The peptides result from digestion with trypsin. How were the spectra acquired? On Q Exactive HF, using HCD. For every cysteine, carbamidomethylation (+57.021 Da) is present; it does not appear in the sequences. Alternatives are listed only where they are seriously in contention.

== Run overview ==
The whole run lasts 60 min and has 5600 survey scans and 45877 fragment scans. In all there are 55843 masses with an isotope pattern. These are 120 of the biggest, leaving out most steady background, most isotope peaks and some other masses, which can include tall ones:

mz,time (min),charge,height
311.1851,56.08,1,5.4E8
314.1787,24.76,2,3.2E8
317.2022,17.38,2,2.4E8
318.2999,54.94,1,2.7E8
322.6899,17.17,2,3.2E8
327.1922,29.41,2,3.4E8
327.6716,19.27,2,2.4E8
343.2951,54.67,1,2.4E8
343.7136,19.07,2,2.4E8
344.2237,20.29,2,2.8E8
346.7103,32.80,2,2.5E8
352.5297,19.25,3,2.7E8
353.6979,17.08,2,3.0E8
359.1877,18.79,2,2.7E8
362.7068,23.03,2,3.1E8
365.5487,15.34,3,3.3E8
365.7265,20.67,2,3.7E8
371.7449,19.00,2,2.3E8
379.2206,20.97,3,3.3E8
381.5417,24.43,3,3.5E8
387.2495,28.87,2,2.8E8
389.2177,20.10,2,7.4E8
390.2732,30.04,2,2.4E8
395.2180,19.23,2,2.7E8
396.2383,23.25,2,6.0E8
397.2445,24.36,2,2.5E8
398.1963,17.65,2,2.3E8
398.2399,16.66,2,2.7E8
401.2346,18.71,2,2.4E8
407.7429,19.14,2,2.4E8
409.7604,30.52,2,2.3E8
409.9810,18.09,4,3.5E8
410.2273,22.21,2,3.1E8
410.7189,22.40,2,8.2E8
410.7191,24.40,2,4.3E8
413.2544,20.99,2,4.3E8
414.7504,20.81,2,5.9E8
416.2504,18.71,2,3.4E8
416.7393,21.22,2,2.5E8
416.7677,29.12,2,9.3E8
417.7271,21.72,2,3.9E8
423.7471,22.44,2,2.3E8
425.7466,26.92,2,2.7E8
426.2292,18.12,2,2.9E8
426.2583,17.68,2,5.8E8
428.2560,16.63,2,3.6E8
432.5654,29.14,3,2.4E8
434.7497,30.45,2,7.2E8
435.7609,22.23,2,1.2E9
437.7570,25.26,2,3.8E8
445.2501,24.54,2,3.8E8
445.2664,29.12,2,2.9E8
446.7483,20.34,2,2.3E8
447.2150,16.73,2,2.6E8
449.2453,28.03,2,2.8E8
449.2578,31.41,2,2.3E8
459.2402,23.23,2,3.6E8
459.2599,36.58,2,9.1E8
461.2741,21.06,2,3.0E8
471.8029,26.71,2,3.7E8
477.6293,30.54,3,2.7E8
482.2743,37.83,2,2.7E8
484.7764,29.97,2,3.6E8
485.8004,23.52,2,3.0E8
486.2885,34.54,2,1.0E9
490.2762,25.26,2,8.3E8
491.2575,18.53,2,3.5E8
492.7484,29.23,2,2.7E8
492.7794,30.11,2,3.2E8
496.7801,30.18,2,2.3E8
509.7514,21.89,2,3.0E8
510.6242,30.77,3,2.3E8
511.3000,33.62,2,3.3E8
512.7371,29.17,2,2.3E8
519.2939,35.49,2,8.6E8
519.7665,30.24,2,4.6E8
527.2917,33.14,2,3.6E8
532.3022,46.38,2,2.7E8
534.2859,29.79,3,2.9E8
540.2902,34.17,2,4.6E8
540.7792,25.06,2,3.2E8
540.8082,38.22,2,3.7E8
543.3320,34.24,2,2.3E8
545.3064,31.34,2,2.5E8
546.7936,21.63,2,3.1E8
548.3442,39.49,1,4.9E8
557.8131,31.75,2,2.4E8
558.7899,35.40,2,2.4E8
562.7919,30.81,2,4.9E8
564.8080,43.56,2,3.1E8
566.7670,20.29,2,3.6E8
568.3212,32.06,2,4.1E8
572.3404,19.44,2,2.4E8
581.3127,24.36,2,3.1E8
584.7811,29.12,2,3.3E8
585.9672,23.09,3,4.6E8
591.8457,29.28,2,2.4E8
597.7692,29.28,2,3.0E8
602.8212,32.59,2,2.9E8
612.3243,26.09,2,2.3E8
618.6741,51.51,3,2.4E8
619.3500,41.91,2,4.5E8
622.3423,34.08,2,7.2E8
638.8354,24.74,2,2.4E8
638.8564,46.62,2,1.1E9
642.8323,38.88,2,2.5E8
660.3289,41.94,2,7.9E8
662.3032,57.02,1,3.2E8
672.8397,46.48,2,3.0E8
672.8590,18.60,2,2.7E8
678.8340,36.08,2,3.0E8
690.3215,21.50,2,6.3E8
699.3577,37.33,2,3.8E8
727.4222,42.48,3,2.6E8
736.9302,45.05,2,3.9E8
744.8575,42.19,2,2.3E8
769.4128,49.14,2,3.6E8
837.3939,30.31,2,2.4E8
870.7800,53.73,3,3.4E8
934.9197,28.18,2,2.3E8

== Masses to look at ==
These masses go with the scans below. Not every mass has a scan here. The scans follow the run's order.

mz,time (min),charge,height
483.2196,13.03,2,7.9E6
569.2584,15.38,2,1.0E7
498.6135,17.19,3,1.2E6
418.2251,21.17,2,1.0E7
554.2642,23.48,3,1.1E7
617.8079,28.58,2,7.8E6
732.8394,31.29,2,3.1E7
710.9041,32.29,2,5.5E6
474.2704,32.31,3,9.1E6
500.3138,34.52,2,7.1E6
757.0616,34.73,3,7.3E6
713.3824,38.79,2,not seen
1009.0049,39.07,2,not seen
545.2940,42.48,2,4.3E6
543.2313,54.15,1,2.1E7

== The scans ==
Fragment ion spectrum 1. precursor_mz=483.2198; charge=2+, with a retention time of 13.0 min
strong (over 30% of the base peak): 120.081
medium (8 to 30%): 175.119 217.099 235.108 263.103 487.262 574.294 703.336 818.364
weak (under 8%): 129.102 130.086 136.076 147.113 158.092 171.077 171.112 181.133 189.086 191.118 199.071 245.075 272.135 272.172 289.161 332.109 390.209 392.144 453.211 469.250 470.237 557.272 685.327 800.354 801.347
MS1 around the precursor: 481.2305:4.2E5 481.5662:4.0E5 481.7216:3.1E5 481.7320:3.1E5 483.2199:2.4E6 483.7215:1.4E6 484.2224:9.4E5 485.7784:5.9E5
Peptide call: FDESPTNR (confidence 99%)
Annotation: 120.081: F immonium | 158.092: y1-NH3 | 175.119: y1 | 235.108: a2 | 245.075: int DE | 263.103: b2 | 272.135: y2-NH3 | 289.161: y2 | 332.109: int DES | 390.209: y3 | 392.144: b3 | 469.250: y4-H2O | 470.237: y4-NH3 | 487.262: y4 | 557.272: y5-NH3 | 574.294: y5 | 685.327: y6-H2O | 703.336: y6 | 800.354: y7-H2O | 818.364: y7

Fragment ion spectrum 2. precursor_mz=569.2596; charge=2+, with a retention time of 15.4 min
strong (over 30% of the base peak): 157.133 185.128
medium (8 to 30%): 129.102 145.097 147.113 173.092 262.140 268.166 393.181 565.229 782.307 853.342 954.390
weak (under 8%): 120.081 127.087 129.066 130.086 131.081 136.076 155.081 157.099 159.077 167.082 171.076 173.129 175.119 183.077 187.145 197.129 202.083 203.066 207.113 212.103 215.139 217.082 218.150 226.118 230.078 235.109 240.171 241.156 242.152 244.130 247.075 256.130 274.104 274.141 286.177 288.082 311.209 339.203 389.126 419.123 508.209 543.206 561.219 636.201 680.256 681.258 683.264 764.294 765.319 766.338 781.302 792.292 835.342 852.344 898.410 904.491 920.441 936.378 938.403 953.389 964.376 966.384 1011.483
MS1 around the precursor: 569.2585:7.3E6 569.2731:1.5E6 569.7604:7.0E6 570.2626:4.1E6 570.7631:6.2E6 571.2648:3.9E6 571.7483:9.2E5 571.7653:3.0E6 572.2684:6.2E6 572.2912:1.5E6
Peptide call: ALTATDGDMDK (confidence 99%)
Annotation: 129.102: y1-H2O | 130.086: y1-NH3 | 145.097: int TA-CO | 147.113: y1 | 155.081: int TA-H2O | 157.133: a2 | 173.092: int TA | 185.128: b2 | 187.145: int LT-CO | 197.129: int LT-H2O | 215.139: int LT | 217.082: int TD | 244.130: y2-H2O | 247.075: int DM | 256.130: int TAT-H2O | 262.140: y2 | 268.166: b3-H2O | 274.104: int TDG | 274.141: int TAT | 286.177: b3 | 288.082: int DGD | 339.203: b4-H2O | 393.181: y3 | 419.123: int DGDM | 508.209: y4 | 565.229: y5 | 680.256: y6 | 781.302: y7 | 852.344: y8 | 953.389: y9

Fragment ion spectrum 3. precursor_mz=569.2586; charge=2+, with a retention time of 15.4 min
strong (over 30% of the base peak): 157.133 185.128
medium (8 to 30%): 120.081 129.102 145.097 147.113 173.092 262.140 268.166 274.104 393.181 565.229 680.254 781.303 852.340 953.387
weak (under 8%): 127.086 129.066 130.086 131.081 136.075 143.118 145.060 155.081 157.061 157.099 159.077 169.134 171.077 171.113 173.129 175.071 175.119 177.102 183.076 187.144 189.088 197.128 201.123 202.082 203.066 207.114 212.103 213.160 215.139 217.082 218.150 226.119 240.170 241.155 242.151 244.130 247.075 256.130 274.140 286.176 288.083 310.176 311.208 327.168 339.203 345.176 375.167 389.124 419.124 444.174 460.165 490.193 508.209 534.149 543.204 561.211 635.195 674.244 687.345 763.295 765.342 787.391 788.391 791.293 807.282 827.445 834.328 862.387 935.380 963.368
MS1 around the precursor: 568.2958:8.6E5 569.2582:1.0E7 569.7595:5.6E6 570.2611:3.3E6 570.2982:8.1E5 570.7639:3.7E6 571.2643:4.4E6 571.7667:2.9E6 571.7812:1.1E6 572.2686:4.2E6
Same precursor as scan 2 and at about the same time. Recurring here: that scan's y2, y3, y4, y5, y6, y7, y8 and y9.
Peptide call: ALTATDGDMDK (confidence 99%)
Annotation: 129.102: y1-H2O | 130.086: y1-NH3 | 145.097: int TA-CO | 147.113: y1 | 155.081: int TA-H2O | 157.133: a2 | 173.092: int TA | 185.128: b2 | 187.144: int LT-CO | 189.088: int TD-CO | 197.128: int LT-H2O | 215.139: int LT | 217.082: int TD | 244.130: y2-H2O | 247.075: int DM | 256.130: int TAT-H2O | 262.140: y2 | 268.166: b3-H2O | 274.104: int TDG | 274.140: int TAT | 286.176: b3 | 288.083: int DGD | 339.203: b4-H2O | 375.167: y3-H2O | 393.181: y3 | 419.124: int DGDM | 490.193: y4-H2O | 508.209: y4 | 565.229: y5 | 680.254: y6 | 763.295: y7-H2O | 781.303: y7 | 834.328: y8-H2O | 852.340: y8 | 935.380: y9-H2O | 953.387: y9

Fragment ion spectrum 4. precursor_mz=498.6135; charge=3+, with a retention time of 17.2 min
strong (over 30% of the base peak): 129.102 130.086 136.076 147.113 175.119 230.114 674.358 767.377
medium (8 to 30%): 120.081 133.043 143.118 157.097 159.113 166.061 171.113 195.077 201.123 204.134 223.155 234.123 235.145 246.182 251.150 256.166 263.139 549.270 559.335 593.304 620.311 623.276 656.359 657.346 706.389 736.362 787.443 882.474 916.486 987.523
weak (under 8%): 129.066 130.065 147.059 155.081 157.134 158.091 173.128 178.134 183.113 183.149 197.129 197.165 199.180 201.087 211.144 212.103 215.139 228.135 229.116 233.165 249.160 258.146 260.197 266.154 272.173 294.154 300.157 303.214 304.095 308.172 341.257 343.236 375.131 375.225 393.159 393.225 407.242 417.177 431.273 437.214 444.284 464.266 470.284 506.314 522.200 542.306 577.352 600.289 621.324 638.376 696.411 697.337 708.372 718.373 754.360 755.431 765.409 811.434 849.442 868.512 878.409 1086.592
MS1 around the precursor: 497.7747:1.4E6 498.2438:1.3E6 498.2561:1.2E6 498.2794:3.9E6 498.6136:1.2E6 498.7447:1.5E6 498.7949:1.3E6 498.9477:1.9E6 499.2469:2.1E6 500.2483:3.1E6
Peptide call: no confident match

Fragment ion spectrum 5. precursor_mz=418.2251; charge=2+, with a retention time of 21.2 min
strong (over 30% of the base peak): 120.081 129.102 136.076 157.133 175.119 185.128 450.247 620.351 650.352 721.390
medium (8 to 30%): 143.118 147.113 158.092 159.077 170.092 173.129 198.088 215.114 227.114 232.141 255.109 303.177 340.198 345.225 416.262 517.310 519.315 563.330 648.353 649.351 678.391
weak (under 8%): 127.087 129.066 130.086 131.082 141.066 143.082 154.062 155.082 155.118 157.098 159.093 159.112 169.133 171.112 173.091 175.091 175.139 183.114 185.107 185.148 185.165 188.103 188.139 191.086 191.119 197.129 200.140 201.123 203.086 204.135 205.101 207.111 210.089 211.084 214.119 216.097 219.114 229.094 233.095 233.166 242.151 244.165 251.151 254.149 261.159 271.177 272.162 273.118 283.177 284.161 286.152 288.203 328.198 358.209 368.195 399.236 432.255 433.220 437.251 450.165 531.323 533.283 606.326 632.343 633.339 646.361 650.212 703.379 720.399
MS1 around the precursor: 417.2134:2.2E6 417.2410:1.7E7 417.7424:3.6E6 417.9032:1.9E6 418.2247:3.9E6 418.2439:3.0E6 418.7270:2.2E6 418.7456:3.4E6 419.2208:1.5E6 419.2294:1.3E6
Peptide call: GGTGLFAGR (confidence 99%)
Annotation: 120.081: F immonium | 158.092: y1-NH3 | 159.093: y1-NH3+i | 175.119: y1 | 188.103: a3 | 198.088: b3-H2O | 215.114: y2-NH3 | 216.097: b3 | 232.141: y2 | 254.149: int TGL-H2O | 255.109: b4-H2O | 272.162: int TGL | 273.118: b4 | 286.152: y3-NH3 | 303.177: y3 | 368.195: b5-H2O | 433.220: y4-NH3 | 450.247: y4 | 563.330: y5 | 620.351: y6

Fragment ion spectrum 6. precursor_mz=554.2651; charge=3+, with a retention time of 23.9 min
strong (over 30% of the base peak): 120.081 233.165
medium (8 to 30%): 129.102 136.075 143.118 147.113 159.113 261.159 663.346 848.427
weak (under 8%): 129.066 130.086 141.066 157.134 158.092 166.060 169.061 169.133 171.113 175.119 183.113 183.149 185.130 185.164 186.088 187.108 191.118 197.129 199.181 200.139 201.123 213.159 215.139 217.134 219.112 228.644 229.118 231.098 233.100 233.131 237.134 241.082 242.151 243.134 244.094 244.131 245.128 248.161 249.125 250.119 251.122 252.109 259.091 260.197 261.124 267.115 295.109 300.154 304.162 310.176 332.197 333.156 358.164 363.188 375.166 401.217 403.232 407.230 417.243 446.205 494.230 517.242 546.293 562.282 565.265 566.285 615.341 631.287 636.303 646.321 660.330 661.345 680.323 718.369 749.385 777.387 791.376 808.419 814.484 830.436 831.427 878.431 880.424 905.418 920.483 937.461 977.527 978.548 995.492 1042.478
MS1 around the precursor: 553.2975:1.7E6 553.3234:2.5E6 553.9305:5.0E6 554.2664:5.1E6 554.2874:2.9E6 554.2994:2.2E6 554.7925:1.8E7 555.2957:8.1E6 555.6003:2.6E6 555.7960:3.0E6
Peptide call: FIEEVHNMNEIER picked at isotope +1 (confidence 95%)
Annotation: 120.081: F immonium | 158.092: y1-NH3 | 175.119: y1 | 201.123: int EV-CO | 215.139: int IE-CO | 229.118: int EV | 231.098: int EE-CO | 233.165: a2 | 237.134: int VH | 241.082: int EE-H2O | 243.134: int IE | 244.094: int NE | 252.109: int HN | 259.091: int EE | 261.159: b2 | 304.162: y2 | 358.164: int EEV | 417.243: y3 | 546.293: y4 | 660.330: y5 | 791.376: y6 | 905.418: y7 | 1042.478: y8

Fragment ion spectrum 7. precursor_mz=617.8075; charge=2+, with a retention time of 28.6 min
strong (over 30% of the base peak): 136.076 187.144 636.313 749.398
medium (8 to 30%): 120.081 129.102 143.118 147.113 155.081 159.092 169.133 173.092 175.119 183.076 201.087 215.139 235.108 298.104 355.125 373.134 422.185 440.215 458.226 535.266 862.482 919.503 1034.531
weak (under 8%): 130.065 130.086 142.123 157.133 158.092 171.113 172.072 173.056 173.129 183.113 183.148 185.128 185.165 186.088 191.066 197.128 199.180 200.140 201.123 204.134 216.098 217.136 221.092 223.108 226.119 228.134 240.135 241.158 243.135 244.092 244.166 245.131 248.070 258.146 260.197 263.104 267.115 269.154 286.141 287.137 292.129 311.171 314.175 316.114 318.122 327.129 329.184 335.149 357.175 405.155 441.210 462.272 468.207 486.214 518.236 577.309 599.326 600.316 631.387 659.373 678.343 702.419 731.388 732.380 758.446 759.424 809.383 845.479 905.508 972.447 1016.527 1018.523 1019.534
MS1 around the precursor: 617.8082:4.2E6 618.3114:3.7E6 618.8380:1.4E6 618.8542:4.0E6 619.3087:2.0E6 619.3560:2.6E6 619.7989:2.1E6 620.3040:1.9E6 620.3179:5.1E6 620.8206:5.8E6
Peptide call: EADGILTLSCR (confidence 99%)
Annotation: 143.118: int GI-CO | 158.092: y1-NH3 | 171.113: int GI | 173.056: int DG | 173.092: a2 | 173.129: int LS-CO | 175.119: y1 | 183.076: b2-H2O | 183.113: int LS-H2O | 187.144: int LT-CO | 197.128: int LT-H2O | 201.087: b2 | 201.123: int LS | 215.139: int LT | 244.092: int ADG | 248.070: int SC | 286.141: int DGI | 298.104: b3-H2O | 316.114: b3 | 318.122: y2-NH3 | 335.149: y2 | 355.125: b4-H2O | 357.175: int ADGI | 373.134: b4 | 405.155: y3-NH3 | 422.185: y3 | 468.207: b5-H2O | 518.236: y4-NH3 | 535.266: y4 | 636.313: y5 | 731.388: y6-H2O | 749.398: y6 | 862.482: y7 | 919.503: y8 | 1016.527: y9-H2O | 1034.531: y9

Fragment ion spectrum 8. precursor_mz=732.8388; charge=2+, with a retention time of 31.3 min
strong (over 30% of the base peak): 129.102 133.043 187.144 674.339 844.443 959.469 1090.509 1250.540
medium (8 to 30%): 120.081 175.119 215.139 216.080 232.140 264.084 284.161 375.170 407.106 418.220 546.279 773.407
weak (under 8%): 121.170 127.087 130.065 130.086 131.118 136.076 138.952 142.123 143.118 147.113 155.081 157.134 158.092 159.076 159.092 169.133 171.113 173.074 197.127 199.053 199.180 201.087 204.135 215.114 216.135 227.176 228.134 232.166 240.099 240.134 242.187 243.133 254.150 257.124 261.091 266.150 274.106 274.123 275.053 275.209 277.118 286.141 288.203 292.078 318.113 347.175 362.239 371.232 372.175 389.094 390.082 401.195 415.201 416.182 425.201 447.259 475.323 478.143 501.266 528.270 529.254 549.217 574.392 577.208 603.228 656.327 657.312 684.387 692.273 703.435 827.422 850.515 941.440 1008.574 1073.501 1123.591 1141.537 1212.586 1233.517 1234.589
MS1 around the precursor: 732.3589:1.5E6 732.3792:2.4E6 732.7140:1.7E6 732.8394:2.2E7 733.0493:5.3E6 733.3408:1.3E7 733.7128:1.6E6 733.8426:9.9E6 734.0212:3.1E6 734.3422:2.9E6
Peptide call: TLCMDAVQQWGR (confidence 99%)
Annotation: 133.043: C(cam) immonium | 143.118: int AV-CO | 158.092: y1-NH3 | 159.092: W immonium | 171.113: int AV | 175.119: y1 | 187.144: a2 | 197.127: b2-H2O | 215.114: y2-NH3 | 215.139: b2 | 228.134: int VQ | 232.140: y2 | 257.124: int QQ | 264.084: int CM-CO | 274.123: int LC | 286.141: int DAV | 292.078: int CM | 318.113: int MDA | 347.175: a3 | 375.170: b3 | 401.195: y3-NH3 | 407.106: int CMD | 418.220: y3 | 478.143: int CMDA | 528.270: y4-H2O | 529.254: y4-NH3 | 546.279: y4 | 603.228: b5-H2O | 657.312: y5-NH3 | 674.339: y5 | 692.273: b6 | 773.407: y6 | 827.422: y7-NH3 | 844.443: y7 | 959.469: y8 | 1090.509: y9 | 1250.540: y10

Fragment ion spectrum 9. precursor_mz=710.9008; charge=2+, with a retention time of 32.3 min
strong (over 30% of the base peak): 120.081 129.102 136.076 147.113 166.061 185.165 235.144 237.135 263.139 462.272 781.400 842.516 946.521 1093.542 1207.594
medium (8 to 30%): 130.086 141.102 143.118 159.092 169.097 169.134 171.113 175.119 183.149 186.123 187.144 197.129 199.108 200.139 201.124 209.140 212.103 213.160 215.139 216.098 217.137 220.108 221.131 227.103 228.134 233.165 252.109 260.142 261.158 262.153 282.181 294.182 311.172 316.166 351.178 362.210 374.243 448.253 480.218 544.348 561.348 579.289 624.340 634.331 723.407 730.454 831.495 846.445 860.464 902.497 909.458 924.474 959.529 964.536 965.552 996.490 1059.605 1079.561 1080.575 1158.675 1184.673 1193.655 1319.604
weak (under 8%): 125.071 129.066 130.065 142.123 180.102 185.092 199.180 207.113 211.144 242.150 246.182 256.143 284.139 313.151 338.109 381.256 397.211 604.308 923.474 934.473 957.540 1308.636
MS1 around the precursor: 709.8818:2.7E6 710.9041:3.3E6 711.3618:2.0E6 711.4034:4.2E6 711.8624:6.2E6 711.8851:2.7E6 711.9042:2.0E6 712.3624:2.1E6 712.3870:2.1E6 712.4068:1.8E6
Peptide call: VHNLDPLAVPAFK (confidence 99%)
Annotation: 120.081: F immonium | 129.102: y1-H2O | 130.086: y1-NH3 | 147.113: y1 | 209.140: a2 | 237.135: b2 | 282.181: int PLA | 294.182: y2 | 316.166: int PAF | 351.178: b3 | 397.211: int DPLA | 462.272: y4 | 480.218: int HNLD | 579.289: b5 | 842.516: y8 | 860.464: b8 | 957.540: y9 | 959.529: b9 | 1184.673: y11

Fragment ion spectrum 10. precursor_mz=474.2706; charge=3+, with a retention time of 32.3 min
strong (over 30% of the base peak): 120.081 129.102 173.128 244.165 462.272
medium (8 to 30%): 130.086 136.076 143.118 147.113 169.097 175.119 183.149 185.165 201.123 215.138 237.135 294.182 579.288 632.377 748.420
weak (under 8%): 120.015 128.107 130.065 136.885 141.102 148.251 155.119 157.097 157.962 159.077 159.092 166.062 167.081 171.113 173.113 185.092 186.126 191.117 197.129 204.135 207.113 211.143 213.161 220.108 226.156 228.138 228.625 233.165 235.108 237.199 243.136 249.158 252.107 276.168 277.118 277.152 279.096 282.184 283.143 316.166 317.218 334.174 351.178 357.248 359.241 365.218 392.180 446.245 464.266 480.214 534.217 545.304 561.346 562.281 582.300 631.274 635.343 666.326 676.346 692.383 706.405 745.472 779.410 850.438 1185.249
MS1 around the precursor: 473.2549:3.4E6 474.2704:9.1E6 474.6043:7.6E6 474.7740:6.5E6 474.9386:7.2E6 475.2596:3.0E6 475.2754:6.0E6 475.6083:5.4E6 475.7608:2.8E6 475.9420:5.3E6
The same neutral mass as scan 9, in a different charge state and at about the same time. Shared peaks include scan 9's b2, b3, b5, y1, y2 and y4.
Peptide call: VHNLDPLAVPAFK (confidence 99%)
Annotation: 120.081: F immonium | 129.102: y1-H2O | 130.086: y1-NH3 | 147.113: y1 | 237.135: b2 | 277.152: y2-NH3 | 282.184: int PLA | 294.182: y2 | 316.166: int PAF | 351.178: b3 | 365.218: y3 | 446.245: b4-H2O | 462.272: y4 | 464.266: b4 | 561.346: y5 | 579.288: b5 | 632.377: y6 | 676.346: b6 | 745.472: y7

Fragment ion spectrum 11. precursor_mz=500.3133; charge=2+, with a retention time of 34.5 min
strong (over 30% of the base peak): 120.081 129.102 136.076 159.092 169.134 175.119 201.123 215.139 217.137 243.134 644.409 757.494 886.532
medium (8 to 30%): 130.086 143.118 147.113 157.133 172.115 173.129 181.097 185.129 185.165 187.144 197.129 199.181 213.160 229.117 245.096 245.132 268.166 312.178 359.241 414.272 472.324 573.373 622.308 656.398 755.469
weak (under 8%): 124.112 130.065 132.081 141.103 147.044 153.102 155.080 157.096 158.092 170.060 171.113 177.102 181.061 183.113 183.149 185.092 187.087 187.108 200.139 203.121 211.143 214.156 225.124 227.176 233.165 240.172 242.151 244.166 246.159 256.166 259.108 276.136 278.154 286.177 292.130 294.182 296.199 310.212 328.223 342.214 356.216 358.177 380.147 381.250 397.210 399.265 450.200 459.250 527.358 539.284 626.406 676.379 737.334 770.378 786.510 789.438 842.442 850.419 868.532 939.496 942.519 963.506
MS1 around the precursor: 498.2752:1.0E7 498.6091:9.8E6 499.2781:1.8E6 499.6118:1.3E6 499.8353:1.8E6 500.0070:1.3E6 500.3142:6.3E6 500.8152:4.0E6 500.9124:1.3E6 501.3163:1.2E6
Peptide call: IEIATILAR (confidence 99%)
Annotation: 158.092: y1-NH3 | 175.119: y1 | 215.139: a2 | 225.124: b2-H2O | 243.134: b2 | 246.159: y2 | 268.166: int IAT-H2O | 286.177: int IAT | 328.223: a3 | 342.214: y3-NH3 | 356.216: b3 | 359.241: y3 | 472.324: y4 | 573.373: y5 | 644.409: y6 | 757.494: y7 | 868.532: y8-H2O | 886.532: y8

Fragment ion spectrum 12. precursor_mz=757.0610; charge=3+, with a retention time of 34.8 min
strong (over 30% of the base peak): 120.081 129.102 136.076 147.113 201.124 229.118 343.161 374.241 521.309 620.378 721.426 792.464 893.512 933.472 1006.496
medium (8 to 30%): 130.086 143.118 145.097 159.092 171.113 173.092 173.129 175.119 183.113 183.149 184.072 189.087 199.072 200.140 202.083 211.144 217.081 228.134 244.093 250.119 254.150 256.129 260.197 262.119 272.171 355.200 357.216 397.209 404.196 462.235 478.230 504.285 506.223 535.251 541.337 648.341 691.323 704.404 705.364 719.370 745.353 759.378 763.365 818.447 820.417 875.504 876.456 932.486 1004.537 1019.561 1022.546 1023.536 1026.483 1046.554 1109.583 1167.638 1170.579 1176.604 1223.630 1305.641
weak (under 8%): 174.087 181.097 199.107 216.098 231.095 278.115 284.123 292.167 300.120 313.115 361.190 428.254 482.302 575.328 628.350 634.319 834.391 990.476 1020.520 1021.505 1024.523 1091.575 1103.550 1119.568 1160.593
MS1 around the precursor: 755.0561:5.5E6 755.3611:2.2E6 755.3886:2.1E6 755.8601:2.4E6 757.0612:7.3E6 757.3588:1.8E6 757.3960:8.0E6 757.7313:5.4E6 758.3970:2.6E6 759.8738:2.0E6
Peptide call: no confident match

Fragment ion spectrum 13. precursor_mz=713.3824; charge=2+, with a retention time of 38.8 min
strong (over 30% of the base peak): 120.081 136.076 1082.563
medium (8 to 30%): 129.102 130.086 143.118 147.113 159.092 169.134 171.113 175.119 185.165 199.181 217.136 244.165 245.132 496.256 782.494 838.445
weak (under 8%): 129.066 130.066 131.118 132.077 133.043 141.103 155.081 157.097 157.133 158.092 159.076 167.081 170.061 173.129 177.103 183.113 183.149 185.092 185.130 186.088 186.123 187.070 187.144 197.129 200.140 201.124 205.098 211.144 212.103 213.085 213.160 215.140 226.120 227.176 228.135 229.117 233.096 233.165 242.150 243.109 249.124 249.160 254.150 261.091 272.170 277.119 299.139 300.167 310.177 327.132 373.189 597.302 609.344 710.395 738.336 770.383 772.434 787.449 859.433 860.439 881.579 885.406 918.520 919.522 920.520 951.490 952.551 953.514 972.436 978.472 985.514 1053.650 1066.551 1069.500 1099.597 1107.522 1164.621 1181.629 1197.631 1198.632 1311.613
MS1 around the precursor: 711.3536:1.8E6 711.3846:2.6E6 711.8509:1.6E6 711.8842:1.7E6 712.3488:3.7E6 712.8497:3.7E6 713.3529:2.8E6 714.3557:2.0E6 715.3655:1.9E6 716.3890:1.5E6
Peptide call: IMVPFQLTGTYR (confidence 99%)
Annotation: 120.081: F immonium | 136.076: Y immonium | 158.092: y1-NH3 | 175.119: y1 | 217.136: a2 | 245.132: b2 | 373.189: int PFQ | 496.256: y4 | 597.302: y5 | 710.395: y6 | 838.445: y7 | 985.514: y8 | 1082.563: y9 | 1164.621: y10-NH3 | 1181.629: y10

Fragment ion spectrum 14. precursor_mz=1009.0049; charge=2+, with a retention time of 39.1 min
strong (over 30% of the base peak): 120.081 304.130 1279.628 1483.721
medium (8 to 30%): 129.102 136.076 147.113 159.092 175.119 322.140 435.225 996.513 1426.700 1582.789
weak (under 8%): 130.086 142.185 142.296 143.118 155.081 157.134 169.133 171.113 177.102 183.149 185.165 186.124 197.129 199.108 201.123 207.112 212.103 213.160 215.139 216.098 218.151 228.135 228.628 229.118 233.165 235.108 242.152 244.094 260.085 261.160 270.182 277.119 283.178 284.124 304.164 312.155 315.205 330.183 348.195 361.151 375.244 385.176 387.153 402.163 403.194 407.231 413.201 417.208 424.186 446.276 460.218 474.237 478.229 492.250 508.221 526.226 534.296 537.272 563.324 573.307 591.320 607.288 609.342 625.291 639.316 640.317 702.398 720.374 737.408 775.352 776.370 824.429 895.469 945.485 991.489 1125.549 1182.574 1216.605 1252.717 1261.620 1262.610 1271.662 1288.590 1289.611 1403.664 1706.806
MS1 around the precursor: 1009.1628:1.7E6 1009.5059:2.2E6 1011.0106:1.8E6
Peptide call: SSFIVGFPGETASQYASLR (confidence 99%)
Annotation: 120.081: F immonium | 136.076: Y immonium | 155.081: int PG | 175.119: y1 | 185.165: int IV-CO | 201.123: int SL | 207.112: int SF-CO | 213.160: int IV | 216.098: int SQ | 233.165: int FI-CO | 235.108: int SF | 261.160: int FI | 270.182: int IVG | 284.124: int PGE | 304.130: b3-H2O | 304.164: int VGF | 322.140: b3 | 330.183: int SFI-H2O | 348.195: int SFI | 385.176: int PGET | 407.231: a4 | 417.208: b4-H2O | 435.225: b4 | 446.276: y4 | 534.296: b5 | 573.307: b6-H2O | 591.320: b6 | 609.342: y5 | 640.317: y12²⁺ | 720.374: b7-H2O | 737.408: y6 | 824.429: y7 | 895.469: y8 | 996.513: y9 | 1125.549: y10 | 1182.574: y11 | 1261.620: y12-H2O | 1262.610: b13-H2O | 1279.628: y12 | 1426.700: y13 | 1483.721: y14 | 1582.789: y15

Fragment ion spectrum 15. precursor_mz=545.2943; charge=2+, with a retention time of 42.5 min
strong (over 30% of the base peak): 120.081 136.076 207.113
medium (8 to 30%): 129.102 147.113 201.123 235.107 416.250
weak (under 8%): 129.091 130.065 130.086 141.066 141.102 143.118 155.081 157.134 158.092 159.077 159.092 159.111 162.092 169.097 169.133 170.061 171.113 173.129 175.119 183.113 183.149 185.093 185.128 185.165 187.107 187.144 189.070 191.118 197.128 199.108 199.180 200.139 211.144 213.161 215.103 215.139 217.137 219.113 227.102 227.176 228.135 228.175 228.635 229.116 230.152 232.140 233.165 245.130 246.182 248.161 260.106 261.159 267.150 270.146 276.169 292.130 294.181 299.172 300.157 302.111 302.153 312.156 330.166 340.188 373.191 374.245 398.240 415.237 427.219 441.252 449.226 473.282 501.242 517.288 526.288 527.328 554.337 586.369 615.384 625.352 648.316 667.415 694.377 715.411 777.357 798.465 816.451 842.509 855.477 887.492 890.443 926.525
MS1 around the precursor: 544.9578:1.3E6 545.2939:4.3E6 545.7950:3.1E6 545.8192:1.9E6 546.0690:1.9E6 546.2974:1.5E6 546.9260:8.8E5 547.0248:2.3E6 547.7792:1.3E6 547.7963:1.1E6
Peptide call: YAGMILFFK (confidence 99%)
Annotation: 120.081: F immonium | 129.102: y1-H2O | 130.086: y1-NH3 | 136.076: Y immonium | 147.113: y1 | 189.070: int GM | 199.180: int IL-CO | 207.113: a2 | 217.137: int MI-CO | 227.176: int IL | 233.165: int LF-CO | 235.107: b2 | 245.130: int MI | 260.106: int AGM | 261.159: int LF | 276.169: y2-H2O | 292.130: b3 | 294.181: y2 | 302.153: int GMI | 373.191: int AGMI | 374.245: int ILF | 415.237: int GMIL | 441.252: y3 | 554.337: y4 | 667.415: y5 | 798.465: y6 | 855.477: y7 | 926.525: y8

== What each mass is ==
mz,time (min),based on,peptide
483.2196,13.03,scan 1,FDESPTNR
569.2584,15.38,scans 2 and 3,ALTATDGDMDK
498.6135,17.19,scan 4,unknown
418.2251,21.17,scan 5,GGTGLFAGR
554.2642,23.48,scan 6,FIEEVHNMNEIER picked at isotope +1
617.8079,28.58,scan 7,EADGILTLSCR
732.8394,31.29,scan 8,TLCMDAVQQWGR
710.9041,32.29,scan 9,VHNLDPLAVPAFK
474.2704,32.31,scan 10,VHNLDPLAVPAFK
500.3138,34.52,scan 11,IEIATILAR
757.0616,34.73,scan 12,unknown
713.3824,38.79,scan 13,IMVPFQLTGTYR
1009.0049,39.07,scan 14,SSFIVGFPGETASQYASLR
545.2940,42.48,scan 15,YAGMILFFK
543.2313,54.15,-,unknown